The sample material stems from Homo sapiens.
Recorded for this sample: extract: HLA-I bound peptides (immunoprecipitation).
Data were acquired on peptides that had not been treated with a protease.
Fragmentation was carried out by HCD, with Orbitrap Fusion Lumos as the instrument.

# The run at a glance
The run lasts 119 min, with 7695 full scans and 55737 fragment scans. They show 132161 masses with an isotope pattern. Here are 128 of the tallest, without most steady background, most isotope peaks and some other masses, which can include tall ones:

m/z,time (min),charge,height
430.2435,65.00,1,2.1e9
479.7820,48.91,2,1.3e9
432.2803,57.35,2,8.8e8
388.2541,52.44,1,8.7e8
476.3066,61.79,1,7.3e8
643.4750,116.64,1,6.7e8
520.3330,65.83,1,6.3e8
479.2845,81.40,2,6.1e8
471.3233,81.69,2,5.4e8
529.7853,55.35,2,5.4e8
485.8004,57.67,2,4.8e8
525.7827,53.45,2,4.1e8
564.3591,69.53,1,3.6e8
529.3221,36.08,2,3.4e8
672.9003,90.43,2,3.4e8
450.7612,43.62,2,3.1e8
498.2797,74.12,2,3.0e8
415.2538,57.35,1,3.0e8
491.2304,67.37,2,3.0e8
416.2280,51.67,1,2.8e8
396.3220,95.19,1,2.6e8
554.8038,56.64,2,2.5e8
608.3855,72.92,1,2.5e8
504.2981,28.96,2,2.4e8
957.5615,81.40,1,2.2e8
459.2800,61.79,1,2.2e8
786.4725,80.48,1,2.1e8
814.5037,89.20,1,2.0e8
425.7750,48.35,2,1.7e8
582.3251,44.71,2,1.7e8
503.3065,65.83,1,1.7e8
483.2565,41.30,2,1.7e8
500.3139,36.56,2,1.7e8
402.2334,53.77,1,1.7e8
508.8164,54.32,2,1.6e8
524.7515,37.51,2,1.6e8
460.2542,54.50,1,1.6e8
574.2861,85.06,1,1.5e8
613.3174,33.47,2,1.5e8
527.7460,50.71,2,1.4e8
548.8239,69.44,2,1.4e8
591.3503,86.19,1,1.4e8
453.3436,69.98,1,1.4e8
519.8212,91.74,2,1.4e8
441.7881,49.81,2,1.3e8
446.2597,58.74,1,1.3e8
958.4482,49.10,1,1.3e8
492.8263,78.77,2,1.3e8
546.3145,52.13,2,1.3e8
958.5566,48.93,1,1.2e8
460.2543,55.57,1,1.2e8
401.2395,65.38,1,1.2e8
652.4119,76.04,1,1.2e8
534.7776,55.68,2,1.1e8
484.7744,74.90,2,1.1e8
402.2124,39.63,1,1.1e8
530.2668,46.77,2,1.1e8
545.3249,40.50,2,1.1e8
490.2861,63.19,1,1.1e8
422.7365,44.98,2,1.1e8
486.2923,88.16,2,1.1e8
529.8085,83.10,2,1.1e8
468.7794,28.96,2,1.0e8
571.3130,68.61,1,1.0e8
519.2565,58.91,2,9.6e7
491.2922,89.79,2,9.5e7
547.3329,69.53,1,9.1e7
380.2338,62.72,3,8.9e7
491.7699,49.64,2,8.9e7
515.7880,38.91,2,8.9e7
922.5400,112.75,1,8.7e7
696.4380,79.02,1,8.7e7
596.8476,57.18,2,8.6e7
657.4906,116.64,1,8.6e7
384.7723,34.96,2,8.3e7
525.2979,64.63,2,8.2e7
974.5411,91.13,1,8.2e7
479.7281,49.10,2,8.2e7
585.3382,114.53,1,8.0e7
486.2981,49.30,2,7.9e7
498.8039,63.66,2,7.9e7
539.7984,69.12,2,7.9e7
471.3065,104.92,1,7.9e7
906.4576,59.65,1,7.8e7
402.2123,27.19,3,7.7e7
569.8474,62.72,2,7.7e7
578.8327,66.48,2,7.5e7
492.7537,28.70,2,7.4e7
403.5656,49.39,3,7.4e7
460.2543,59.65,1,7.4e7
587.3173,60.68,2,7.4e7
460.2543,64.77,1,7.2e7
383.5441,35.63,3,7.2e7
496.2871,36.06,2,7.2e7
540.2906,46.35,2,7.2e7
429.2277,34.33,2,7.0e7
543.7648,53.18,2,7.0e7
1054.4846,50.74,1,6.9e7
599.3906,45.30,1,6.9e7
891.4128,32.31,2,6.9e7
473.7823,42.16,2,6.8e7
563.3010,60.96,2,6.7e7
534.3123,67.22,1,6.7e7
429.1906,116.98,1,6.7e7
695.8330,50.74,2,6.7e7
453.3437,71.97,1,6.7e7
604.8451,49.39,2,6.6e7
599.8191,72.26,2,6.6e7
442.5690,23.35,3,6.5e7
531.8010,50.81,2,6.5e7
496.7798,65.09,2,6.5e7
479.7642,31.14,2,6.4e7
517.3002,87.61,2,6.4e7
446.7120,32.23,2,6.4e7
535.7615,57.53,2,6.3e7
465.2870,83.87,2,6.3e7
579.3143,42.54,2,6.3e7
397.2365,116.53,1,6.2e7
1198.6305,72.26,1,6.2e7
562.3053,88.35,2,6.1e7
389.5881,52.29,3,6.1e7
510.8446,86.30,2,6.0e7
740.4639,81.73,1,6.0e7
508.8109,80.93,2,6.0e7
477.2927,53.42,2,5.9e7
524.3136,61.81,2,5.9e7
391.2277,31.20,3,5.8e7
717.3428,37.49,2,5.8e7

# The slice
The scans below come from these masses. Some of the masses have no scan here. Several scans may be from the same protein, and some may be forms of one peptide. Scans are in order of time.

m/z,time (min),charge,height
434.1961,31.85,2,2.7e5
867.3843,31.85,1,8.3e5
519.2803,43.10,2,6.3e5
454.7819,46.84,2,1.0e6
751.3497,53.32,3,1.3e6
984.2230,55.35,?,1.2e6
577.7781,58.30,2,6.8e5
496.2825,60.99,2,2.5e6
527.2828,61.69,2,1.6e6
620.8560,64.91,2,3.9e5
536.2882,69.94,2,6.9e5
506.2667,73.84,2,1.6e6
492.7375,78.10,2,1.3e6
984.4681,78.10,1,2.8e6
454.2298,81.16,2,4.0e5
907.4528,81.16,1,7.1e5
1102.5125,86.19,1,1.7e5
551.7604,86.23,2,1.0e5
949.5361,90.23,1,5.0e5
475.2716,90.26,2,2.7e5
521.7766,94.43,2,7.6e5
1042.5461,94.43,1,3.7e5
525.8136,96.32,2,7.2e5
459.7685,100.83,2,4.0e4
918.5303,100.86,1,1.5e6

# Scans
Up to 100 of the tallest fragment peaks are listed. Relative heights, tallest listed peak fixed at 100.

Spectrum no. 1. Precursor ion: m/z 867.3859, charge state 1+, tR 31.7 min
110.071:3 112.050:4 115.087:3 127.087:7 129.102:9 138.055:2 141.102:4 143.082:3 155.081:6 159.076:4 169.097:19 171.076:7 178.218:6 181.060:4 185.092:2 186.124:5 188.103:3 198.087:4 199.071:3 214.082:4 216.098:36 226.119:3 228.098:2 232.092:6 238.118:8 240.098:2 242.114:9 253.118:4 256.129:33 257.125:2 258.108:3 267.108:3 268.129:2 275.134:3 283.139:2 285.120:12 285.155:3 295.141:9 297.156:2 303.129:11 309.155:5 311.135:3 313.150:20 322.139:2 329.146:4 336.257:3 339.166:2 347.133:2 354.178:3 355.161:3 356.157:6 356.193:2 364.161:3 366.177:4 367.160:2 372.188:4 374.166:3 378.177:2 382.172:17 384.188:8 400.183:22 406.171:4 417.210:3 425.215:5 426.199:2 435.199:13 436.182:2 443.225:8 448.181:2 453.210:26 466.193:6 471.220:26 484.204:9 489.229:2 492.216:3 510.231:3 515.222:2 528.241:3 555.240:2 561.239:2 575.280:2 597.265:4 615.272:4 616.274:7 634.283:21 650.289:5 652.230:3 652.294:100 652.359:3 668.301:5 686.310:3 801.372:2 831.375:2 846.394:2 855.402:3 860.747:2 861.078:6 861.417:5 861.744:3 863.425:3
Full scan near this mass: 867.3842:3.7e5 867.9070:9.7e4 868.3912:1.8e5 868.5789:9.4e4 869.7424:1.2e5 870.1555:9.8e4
Peaks accounted for:
mz,ion
253.118,y2 +AY
484.204,y5 +SGS
555.240,y6 +A
652.294,y7 +P
216.098,b2 +SQ
313.150,b3 +P
384.188,b4 +A
471.220,b5 +S
528.241,b6 +G
615.272,b7 +S
686.310,b8 +A
322.139,y3-H2O
466.193,y5-H2O
634.283,y7-H2O
366.177,b4-H2O
367.160,b4-NH3
453.210,b5-H2O
510.231,b6-H2O
597.265,b7-H2O
668.301,b8-H2O
188.103,a2
285.155,a3
356.193,a4
443.225,a5
141.102,int. PA-CO
159.076,int. AS
169.097,int. PA
214.082,int. SGS-H2O
226.119,int. QP
232.092,int. SGS
238.118,int. PAS-H2O
256.129,int. PAS
297.156,int. QPA
303.129,int. ASGS
400.183,int. PASGS
Proposed peptides:
- SQPASGSAY (confident, 99%)

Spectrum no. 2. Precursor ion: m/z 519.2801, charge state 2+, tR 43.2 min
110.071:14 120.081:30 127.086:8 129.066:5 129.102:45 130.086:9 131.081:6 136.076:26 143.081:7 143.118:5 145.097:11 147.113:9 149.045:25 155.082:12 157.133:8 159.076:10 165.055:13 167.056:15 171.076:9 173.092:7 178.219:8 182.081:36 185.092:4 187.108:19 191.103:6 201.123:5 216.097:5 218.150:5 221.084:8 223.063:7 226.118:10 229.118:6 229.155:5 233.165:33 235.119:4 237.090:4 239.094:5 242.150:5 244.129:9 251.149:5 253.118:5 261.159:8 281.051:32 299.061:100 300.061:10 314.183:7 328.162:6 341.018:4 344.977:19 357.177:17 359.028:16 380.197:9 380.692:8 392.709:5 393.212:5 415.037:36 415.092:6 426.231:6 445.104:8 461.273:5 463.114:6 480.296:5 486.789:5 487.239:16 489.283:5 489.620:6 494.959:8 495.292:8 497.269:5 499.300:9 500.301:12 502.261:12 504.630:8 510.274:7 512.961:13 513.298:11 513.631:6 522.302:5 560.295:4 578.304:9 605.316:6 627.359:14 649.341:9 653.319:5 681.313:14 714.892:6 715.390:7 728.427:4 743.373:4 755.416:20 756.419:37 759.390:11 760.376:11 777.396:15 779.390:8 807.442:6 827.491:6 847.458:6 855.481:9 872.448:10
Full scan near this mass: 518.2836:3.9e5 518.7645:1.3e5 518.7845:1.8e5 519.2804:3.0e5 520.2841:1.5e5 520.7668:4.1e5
Peaks accounted for:
mz,ion
191.103,y2 +TA
328.162,y3 +H
578.304,y5 +HL
649.341,y6 +A
777.396,y7 +Q
261.159,b2 +FL
847.458,b7
173.092,y2-H2O
560.295,y5-H2O
759.390,y7-H2O
760.376,y7-NH3
380.197,y7-H2O^2+
380.692,y7-NH3^2+
233.165,a2
510.274,parent-H2O^2+
110.071,immonium H
120.081,immonium F
Proposed peptides:
- FLQAHLHTA (confident, 99%)

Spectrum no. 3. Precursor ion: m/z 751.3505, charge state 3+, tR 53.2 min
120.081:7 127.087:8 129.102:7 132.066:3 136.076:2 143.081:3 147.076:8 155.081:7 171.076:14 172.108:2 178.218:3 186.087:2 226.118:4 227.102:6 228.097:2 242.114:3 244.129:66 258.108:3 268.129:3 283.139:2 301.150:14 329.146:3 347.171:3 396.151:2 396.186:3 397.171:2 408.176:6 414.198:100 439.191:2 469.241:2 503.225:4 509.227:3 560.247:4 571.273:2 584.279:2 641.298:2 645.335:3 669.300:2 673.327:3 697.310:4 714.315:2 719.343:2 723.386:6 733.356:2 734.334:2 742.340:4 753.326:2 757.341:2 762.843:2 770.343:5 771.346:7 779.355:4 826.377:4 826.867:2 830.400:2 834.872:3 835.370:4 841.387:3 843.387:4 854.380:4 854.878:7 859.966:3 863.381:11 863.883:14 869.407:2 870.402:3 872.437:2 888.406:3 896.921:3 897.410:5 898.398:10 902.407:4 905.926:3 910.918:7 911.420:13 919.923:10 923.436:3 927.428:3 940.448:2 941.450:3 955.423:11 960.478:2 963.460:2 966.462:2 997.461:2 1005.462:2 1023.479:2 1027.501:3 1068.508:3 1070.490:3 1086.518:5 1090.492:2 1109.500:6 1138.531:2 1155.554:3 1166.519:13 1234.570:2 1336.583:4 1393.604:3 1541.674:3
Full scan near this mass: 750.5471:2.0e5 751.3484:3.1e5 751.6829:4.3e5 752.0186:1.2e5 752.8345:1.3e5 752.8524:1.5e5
Peaks accounted for: no ion series assigned
Proposed peptides: unassigned

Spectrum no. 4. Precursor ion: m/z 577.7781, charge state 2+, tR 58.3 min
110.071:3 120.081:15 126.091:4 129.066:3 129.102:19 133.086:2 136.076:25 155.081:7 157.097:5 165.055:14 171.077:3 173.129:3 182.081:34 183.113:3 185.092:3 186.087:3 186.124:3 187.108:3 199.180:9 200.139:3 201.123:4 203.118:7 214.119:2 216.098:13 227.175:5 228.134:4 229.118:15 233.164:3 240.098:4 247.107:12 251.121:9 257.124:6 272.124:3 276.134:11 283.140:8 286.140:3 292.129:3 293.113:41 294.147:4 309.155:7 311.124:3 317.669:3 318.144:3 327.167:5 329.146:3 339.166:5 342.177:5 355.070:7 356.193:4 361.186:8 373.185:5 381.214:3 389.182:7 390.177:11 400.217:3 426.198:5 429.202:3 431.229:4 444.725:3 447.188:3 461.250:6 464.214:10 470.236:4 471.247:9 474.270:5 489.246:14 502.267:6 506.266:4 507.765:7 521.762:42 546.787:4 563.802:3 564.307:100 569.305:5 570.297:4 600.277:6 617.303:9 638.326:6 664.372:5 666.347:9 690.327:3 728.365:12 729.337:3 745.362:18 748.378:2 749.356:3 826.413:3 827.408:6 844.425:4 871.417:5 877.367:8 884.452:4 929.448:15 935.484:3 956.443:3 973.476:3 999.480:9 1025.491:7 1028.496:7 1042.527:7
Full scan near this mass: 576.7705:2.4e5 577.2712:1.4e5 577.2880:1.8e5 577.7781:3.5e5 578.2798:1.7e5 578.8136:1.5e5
Peaks accounted for:
mz,ion
182.081,y1 +Y
311.124,y2 +E
276.134,b2 +FQ
390.177,b3 +N
489.246,b4 +V
617.303,b5 +Q
745.362,b6 +Q
844.425,b7 +V
973.476,b8 +E
293.113,y2-H2O
600.277,b5-NH3
826.413,b7-H2O
827.408,b7-NH3
956.443,b8-NH3
461.250,a4
342.177,int. QNV
356.193,int. VQQ
470.236,int. QNVQ
120.081,immonium F
136.076,immonium Y
Proposed peptides:
- FQNVQQVEY (confident, 99%)

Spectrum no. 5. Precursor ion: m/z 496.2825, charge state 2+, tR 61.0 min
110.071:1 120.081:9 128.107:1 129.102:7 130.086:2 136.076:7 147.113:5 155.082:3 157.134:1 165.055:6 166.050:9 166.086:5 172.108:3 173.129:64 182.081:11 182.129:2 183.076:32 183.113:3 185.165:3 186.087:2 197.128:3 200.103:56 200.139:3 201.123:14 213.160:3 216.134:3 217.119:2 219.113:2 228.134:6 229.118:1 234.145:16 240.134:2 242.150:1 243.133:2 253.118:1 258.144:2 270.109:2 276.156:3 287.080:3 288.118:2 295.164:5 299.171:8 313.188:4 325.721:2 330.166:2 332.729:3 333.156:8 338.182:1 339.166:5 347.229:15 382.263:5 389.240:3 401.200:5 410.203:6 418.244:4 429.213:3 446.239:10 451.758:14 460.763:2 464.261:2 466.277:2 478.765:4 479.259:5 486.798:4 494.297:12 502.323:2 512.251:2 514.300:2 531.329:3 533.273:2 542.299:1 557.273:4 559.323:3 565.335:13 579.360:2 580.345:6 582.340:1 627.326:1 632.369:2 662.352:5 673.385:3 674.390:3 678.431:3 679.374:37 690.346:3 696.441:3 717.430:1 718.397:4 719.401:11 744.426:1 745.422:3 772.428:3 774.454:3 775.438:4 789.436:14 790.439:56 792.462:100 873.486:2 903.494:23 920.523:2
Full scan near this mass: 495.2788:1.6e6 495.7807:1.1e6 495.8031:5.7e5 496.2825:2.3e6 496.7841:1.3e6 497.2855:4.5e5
Peaks accounted for:
mz,ion
147.113,y1 +K
234.145,y2 +S
347.229,y3 +L
494.297,y4 +F
565.335,y5 +A
679.374,y6 +N
792.462,y7 +L
920.523,y8 +Q
460.763,y8^2+
200.103,b2 +AQ
313.188,b3 +L
129.102,y1-H2O
130.086,y1-NH3
216.134,y2-H2O
217.119,y2-NH3
662.352,y6-NH3
774.454,y7-H2O
775.438,y7-NH3
903.494,y8-NH3
451.758,y8-H2O^2+
183.076,b2-NH3
410.203,b4-NH3
627.326,b6-H2O
172.108,a2
173.129,int. LS-CO
183.113,int. LS-H2O
186.087,int. NA
200.139,int. LN-CO
201.123,int. LS
219.113,int. AF
228.134,int. LN
242.150,int. QL
299.171,int. LNA
333.156,int. NAF
446.239,int. LNAF
120.081,immonium F
Proposed peptides:
- AQLNAFLSK (confident, 99%)

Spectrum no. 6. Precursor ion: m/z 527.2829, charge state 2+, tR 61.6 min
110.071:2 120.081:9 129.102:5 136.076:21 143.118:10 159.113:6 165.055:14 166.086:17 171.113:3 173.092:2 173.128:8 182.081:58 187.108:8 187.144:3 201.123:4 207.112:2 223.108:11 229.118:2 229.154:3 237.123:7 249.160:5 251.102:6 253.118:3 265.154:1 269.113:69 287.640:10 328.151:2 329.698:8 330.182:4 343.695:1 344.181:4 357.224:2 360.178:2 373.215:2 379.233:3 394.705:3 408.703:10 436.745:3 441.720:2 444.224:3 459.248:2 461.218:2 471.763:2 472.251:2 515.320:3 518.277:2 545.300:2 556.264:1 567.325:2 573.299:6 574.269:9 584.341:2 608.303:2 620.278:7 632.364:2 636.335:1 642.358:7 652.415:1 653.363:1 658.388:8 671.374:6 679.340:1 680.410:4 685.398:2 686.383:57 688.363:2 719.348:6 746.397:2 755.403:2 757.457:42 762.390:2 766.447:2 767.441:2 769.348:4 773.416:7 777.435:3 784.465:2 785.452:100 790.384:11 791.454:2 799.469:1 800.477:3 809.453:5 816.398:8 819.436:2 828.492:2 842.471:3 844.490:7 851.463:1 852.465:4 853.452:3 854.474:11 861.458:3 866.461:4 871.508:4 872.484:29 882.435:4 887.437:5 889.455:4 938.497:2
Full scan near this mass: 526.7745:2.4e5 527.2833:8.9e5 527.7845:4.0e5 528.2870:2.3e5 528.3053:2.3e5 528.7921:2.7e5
Peaks accounted for:
mz,ion
182.081,y1 +Y
269.113,y2 +S
201.123,b2 +SL
357.224,b3 +R
472.251,b4 +D
573.299,b5 +T
686.383,b6 +L
343.695,b6^2+
785.452,b7 +V
872.484,b8 +S
436.745,b8^2+
251.102,y2-H2O
767.441,b7-H2O
854.474,b8-H2O
173.128,a2
658.388,a6
757.457,a7
844.490,a8
518.277,parent-H2O^2+
159.113,int. VS-CO
187.108,int. VS
136.076,immonium Y
Proposed peptides:
- SLRDTLVSY (confident, 99%)

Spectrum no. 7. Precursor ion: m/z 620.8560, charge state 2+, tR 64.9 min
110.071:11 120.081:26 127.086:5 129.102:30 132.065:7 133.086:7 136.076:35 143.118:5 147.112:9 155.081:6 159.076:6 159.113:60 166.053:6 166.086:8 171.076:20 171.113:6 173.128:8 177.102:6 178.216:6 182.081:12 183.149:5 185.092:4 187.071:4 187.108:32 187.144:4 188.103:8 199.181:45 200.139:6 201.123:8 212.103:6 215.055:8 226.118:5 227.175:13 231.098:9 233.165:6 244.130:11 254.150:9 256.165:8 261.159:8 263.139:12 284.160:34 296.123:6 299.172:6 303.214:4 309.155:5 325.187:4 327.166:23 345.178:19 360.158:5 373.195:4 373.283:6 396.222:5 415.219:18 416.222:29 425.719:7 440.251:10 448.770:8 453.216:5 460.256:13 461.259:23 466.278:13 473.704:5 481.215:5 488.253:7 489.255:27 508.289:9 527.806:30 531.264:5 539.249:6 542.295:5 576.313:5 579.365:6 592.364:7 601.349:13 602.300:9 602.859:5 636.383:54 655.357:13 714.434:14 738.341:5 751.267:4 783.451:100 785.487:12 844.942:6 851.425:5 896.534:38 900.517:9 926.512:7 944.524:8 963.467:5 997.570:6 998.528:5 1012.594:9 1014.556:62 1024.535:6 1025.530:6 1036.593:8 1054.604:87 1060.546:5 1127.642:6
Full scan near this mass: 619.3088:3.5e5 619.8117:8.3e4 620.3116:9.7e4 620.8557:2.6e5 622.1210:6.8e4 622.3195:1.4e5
Peaks accounted for:
mz,ion
147.112,y1 +K
303.214,y2 +R
466.278,y3 +Y
579.365,y4 +I
636.383,y5 +G
783.451,y6 +F
896.534,y7 +I
448.770,y7^2+
1054.604,y9 +GT
527.806,y9^2+
187.108,b2 +SV
244.130,b3 +G
345.178,b4 +T
129.102,y1-H2O
1036.593,y9-H2O
226.118,b3-H2O
327.166,b4-H2O
440.251,b5-H2O
159.113,a2
143.118,int. GI-CO
159.076,int. GT
171.113,int. GI
233.165,int. IF-CO
261.159,int. IF
120.081,immonium F
136.076,immonium Y
Proposed peptides:
- SVGTIFGIYRK (confident, 99%)

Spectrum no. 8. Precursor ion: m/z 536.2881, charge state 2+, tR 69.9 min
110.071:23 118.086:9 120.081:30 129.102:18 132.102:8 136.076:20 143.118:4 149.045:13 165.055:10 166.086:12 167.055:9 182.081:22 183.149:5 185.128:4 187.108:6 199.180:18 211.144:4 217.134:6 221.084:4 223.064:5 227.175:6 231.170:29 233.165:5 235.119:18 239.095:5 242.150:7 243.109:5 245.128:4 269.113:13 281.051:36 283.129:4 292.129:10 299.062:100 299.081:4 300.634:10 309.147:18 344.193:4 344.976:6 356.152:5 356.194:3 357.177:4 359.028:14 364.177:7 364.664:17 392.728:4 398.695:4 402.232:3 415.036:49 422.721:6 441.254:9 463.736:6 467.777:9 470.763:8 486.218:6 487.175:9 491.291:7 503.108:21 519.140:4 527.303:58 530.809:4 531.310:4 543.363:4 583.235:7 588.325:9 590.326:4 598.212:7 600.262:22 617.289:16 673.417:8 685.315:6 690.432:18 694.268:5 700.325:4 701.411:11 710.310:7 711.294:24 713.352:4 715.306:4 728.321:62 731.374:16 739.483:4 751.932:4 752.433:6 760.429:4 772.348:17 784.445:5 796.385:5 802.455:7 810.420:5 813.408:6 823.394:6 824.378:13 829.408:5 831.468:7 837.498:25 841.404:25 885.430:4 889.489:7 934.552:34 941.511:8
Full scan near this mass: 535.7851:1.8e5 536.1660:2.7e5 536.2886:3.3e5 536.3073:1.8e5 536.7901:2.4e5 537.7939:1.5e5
Peaks accounted for:
mz,ion
118.086,y1 +V
231.170,y2 +L
242.150,b2 +IQ
357.177,b3 +D
486.218,b4 +E
600.262,b5 +N
728.321,b6 +Q
841.404,b7 +L
583.235,b5-NH3
710.310,b6-H2O
711.294,b6-NH3
823.394,b7-H2O
824.378,b7-NH3
700.325,a6
813.408,a7
Proposed peptides:
- IQDENQLLV (confident, 99%)

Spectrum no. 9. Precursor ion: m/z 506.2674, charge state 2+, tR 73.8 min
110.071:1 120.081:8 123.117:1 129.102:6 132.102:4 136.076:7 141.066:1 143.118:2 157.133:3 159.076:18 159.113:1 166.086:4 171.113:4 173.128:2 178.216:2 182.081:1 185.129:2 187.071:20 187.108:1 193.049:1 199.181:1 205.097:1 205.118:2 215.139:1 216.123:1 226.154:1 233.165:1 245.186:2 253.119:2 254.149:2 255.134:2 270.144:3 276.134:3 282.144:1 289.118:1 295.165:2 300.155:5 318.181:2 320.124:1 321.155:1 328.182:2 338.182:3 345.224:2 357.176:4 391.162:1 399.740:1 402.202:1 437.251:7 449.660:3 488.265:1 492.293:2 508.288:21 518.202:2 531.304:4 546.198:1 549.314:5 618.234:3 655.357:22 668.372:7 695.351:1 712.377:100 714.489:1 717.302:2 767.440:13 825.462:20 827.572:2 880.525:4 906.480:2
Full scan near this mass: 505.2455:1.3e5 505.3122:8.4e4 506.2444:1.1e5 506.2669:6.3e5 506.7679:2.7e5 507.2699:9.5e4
Peaks accounted for:
mz,ion
182.081,y1 +Y
338.182,y2 +R
437.251,y3 +V
508.288,y4 +A
655.357,y5 +F
328.182,y5^2+
712.377,y6 +G
825.462,y7 +L
187.071,b2 +DA
300.155,b3 +L
357.176,b4 +G
321.155,y2-NH3
695.351,y6-NH3
282.144,b3-H2O
159.076,a2
143.118,int. LG-CO
157.133,int. AL-CO
171.113,int. LG
185.129,int. AL
205.097,int. GF
276.134,int. GFA
318.181,int. LGF
120.081,immonium F
136.076,immonium Y
Proposed peptides:
- DALGFAVRY (confident, 99%)

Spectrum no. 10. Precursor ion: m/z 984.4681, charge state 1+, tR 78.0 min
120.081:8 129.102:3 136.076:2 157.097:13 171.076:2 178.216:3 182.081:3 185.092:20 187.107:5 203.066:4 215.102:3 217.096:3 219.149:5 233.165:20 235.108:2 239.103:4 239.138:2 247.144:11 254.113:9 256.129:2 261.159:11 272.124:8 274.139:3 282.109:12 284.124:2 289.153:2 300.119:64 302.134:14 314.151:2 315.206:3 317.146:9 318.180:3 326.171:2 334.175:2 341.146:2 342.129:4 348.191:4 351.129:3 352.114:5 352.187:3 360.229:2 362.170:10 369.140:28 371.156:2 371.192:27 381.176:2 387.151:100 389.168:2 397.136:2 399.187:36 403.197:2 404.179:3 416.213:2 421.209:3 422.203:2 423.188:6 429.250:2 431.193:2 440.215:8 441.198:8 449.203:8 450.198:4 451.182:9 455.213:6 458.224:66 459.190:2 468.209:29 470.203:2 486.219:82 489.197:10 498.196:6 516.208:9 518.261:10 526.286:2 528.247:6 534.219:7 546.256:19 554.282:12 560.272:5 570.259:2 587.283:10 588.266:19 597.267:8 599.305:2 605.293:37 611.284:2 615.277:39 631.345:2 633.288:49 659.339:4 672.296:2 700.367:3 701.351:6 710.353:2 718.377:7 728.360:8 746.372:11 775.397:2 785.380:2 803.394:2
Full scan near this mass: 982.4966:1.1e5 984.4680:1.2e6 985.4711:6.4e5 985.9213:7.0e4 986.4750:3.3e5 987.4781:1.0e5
Peaks accounted for:
mz,ion
182.081,y1 +Y
239.103,y2 +G
352.187,y3 +I
185.092,b2 +SP
272.124,b3 +S
387.151,b4 +D
486.219,b5 +V
633.288,b6 +F
746.372,b7 +I
803.394,b8 +G
334.175,y3-H2O
369.140,b4-H2O
468.209,b5-H2O
615.277,b6-H2O
728.360,b7-H2O
785.380,b8-H2O
157.097,a2
458.224,a5
605.293,a6
718.377,a7
775.397,a8
282.109,int. PSD-H2O
284.124,int. SDV-H2O
300.119,int. PSD
302.134,int. SDV
318.180,int. FIG
360.229,int. VFI
362.170,int. DVF
399.187,int. PSDV
449.203,int. SDVF
546.256,int. PSDVF
659.339,int. PSDVFI
120.081,immonium F
136.076,immonium Y
Proposed peptides:
- SPSDVFIGY (confident, 99%)

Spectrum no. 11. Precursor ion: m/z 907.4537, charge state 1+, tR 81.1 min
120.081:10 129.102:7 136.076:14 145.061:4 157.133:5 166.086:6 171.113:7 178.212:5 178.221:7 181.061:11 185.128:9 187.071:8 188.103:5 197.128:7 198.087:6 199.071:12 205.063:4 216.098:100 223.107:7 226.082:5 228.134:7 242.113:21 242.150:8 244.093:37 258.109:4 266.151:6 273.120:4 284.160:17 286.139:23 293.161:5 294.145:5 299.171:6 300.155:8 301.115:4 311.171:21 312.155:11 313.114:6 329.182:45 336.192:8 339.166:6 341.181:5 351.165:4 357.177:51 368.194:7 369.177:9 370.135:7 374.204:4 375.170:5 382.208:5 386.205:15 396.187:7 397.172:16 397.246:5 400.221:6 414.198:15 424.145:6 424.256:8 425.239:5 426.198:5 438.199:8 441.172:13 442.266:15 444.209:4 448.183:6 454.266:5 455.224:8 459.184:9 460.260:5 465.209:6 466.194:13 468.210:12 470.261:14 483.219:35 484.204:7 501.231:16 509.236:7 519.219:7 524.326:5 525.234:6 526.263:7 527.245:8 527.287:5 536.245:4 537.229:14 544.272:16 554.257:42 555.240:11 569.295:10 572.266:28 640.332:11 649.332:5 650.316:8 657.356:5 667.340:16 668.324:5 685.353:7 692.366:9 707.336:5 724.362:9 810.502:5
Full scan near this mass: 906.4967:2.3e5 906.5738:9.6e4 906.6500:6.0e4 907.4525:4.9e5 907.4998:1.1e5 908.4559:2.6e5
Peaks accounted for:
mz,ion
166.086,y1 +F
223.107,y2 +G
336.192,y3 +L
692.366,y7
216.098,b2 +SQ
329.182,b3 +I
386.205,b4 +G
501.231,b5 +D
572.266,b6 +A
685.353,b7 +L
368.194,b4-H2O
369.177,b4-NH3
483.219,b5-H2O
484.204,b5-NH3
554.257,b6-H2O
555.240,b6-NH3
667.340,b7-H2O
668.324,b7-NH3
724.362,b8-H2O
188.103,a2
544.272,a6
657.356,a7
242.150,int. ALG
244.093,int. GDA
286.139,int. IGD
299.171,int. QIG
300.155,int. DAL
357.177,int. IGDA
414.198,int. QIGD
120.081,immonium F
Proposed peptides:
- SQIGDALGF (confident, 98%)

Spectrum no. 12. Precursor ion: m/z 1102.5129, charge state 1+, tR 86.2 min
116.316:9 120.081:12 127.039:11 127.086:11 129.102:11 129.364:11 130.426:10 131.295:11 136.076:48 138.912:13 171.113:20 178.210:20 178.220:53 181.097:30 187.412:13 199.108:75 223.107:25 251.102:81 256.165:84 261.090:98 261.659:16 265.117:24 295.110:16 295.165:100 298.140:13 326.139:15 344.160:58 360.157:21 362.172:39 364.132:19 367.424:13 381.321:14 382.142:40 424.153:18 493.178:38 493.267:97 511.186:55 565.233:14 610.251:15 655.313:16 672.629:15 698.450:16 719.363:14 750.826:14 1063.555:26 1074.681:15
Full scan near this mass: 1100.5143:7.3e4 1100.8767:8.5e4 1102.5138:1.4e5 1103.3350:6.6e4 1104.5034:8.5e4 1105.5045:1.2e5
Peaks accounted for:
mz,ion
295.165,y2 +YL
493.267,y4 +PT
251.102,b2 +SY
382.142,b3 +M
511.186,b4 +E
610.251,b5 +V
493.178,b4-H2O
223.107,a2
344.160,int. PTY-H2O
360.157,int. MEV
362.172,int. PTY
424.153,int. YME
136.076,immonium Y
Proposed peptides:
- SYMEVPTYL (confident, 99%)

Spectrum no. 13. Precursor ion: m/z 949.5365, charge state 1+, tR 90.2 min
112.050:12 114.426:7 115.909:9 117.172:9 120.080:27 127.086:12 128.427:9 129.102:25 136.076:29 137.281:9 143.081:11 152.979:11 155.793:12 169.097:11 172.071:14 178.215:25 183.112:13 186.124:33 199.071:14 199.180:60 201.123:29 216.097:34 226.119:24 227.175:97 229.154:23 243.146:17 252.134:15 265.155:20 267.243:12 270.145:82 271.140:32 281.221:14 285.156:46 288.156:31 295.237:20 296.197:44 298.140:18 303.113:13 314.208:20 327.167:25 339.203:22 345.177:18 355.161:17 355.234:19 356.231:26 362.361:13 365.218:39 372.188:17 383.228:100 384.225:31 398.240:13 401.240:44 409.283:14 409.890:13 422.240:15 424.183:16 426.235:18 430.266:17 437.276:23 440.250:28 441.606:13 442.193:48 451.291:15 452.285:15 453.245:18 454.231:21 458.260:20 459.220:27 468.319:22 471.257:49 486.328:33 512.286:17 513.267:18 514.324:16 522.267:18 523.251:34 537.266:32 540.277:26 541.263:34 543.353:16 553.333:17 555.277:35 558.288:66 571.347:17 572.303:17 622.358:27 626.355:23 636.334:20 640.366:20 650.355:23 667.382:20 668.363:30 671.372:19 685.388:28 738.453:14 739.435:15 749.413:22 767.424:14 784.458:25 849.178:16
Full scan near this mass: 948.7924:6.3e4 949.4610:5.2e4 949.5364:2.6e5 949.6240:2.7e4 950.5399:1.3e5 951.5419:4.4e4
Peaks accounted for:
mz,ion
265.155,y2 +VF
636.334,y6
227.175,b2 +LL
314.208,b3 +S
401.240,b4 +S
514.324,b5 +L
571.347,b6 +G
685.388,b7 +N
784.458,b8 +V
383.228,b4-H2O
553.333,b6-H2O
667.382,b7-H2O
668.363,b7-NH3
767.424,b8-NH3
199.180,a2
486.328,a5
543.353,a6
270.145,int. LSS-H2O
271.140,int. GNV
285.156,int. LGN
288.156,int. LSS
345.177,int. SSLG
372.188,int. SLGN
384.225,int. LGNV
120.080,immonium F
Proposed peptides:
- LLSSLGNVF (confident, 99%)

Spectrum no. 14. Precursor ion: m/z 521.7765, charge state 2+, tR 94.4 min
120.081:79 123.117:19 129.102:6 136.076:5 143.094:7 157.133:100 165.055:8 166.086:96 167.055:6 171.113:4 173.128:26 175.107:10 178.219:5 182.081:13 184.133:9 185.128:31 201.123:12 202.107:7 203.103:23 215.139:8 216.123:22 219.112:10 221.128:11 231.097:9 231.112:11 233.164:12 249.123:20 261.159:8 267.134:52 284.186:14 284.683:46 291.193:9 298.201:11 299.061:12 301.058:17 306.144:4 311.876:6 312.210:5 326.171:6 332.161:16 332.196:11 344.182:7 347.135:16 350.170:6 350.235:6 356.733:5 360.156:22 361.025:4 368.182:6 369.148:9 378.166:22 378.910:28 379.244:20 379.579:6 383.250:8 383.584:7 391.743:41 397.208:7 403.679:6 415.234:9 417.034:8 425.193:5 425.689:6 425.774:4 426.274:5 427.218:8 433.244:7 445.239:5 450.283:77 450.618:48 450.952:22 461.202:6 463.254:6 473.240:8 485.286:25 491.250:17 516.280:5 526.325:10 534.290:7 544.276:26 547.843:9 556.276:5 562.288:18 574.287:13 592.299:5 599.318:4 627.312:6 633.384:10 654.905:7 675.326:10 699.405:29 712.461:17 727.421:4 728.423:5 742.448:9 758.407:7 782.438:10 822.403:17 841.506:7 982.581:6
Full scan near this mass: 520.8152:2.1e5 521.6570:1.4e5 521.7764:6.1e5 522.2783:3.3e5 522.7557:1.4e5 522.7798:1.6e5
Peaks accounted for:
mz,ion
166.086,y1 +F
267.134,y2 +T
368.182,y3 +T
185.128,b2 +AI
332.196,b3 +F
433.244,b4 +T
562.288,b5 +E
249.123,y2-H2O
350.170,y3-H2O
463.254,y4-H2O
592.299,y5-H2O
415.234,b4-H2O
544.276,b5-H2O
758.407,b7-H2O
157.133,a2
534.290,a5
326.171,int. TEI-H2O
344.182,int. TEI
360.156,int. FTE-H2O
378.166,int. FTE
491.250,int. IFTE
120.081,immonium F
Proposed peptides:
- AIFTEITTF (confident, 99%)

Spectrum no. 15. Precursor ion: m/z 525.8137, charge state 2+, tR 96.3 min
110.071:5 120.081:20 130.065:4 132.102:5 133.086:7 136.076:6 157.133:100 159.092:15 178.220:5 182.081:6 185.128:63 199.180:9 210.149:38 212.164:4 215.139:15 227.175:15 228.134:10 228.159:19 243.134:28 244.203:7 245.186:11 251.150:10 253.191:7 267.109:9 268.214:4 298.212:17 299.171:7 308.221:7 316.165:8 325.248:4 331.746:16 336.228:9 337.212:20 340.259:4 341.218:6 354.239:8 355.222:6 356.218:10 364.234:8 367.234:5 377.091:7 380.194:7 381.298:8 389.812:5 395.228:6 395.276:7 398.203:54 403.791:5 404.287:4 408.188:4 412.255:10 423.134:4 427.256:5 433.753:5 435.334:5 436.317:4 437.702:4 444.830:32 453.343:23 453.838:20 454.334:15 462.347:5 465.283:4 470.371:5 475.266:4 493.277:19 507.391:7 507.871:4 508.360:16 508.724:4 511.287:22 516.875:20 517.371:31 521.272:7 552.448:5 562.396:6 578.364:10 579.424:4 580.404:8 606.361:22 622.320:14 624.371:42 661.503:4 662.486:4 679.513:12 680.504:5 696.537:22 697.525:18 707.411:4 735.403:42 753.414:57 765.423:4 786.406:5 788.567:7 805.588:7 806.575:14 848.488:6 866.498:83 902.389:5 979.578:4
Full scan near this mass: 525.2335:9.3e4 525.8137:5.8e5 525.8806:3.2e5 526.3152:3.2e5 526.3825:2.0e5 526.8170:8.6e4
Peaks accounted for:
mz,ion
132.102,y1 +L
398.203,y3 +HE
511.287,y4 +L
624.371,y5 +L
753.414,y6 +E
866.498,y7 +L
433.753,y7^2+
979.578,y8 +L
185.128,b2 +AL
298.212,b3 +L
427.256,b4 +E
243.134,y2-H2O
380.194,y3-H2O
493.277,y4-H2O
606.361,y5-H2O
735.403,y6-H2O
848.488,y7-H2O
157.133,a2
199.180,int. LL-CO
227.175,int. LL
251.150,int. LH
267.109,int. HE
356.218,int. LLE
364.234,int. LLH
110.071,immonium H
Proposed peptides:
- ALLELLHEL (confident, 99%)

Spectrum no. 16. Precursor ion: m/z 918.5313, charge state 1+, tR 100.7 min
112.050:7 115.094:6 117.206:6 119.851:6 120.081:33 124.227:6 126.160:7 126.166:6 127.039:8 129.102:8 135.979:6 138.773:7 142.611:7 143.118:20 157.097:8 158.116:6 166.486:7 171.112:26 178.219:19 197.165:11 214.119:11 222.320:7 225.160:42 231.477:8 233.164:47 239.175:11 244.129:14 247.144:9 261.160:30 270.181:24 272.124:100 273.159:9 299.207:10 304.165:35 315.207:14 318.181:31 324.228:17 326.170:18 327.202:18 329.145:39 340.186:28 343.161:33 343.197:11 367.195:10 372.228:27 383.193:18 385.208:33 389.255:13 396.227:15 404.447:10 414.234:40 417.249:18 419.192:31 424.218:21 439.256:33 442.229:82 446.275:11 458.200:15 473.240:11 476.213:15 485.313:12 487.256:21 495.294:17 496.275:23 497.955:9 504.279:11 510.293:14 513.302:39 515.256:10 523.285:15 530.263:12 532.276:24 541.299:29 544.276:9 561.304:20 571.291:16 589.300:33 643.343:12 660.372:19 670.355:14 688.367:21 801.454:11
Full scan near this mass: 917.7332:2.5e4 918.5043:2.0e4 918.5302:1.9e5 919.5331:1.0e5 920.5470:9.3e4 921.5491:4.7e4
Peaks accounted for:
mz,ion
171.112,b2 +GL
270.181,b3 +V
385.208,b4 +D
442.229,b5 +G
541.299,b6 +V
688.367,b7 +F
801.454,b8 +L
367.195,b4-H2O
424.218,b5-H2O
523.285,b6-H2O
670.355,b7-H2O
143.118,a2
414.234,a5
513.302,a6
660.372,a7
272.124,int. VDG
304.165,int. GVF
417.249,int. GVFL
419.192,int. DGVF
120.081,immonium F
Proposed peptides:
- GLVDGVFLV (confident, 99%)

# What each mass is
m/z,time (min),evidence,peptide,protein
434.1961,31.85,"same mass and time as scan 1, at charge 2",SQPASGSAY,LEMD2
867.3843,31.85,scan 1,SQPASGSAY,LEMD2
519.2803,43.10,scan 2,FLQAHLHTA,RNF213
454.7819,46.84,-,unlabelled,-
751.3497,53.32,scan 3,unlabelled,-
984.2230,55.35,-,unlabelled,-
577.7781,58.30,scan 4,FQNVQQVEY,RNF213
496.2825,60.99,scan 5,AQLNAFLSK,RNF213
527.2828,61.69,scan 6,SLRDTLVSY,RNF213
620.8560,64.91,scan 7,SVGTIFGIYRK,FBP1
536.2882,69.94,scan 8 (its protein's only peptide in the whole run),IQDENQLLV,STX11 (rests on one peptide)
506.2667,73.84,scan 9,DALGFAVRY,VWF
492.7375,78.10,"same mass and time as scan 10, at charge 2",SPSDVFIGY,RNF213
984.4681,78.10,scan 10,SPSDVFIGY,RNF213
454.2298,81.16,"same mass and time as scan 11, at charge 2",SQIGDALGF,VWF
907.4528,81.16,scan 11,SQIGDALGF,VWF
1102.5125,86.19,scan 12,SYMEVPTYL,LAPTM5
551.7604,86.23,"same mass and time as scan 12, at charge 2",SYMEVPTYL,LAPTM5
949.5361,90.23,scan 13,LLSSLGNVF,TMBIM6
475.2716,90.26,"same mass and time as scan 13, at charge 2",LLSSLGNVF,TMBIM6
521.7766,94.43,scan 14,AIFTEITTF,RNF213
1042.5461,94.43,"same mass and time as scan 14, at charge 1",AIFTEITTF,RNF213
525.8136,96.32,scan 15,ALLELLHEL,LEMD2
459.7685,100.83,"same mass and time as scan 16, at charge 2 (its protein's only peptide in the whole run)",GLVDGVFLV,GRB14 (rests on one peptide)
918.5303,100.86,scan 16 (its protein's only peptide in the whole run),GLVDGVFLV,GRB14 (rests on one peptide)

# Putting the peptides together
- Scans 1 and 15: 2 peptides of LEM domain-containing protein 2 (LEMD2, Q8NC56). These scans cover residues 90-98 and 268-276 of its 503 residues.
- Scans 2, 4, 5, 6, 10 and 14: 6 peptides of E3 ubiquitin-protein ligase RNF213 (RNF213, Q63HN8). These scans cover residues 2660-2668, 3213-3221, 3299-3307, 3313-3321, 4798-4806 and 5157-5165 of its 5207 residues.
- Scans 9 and 11: 2 peptides of von Willebrand factor (VWF, P04275). These scans cover residues 1768-1780 of its 2813 residues.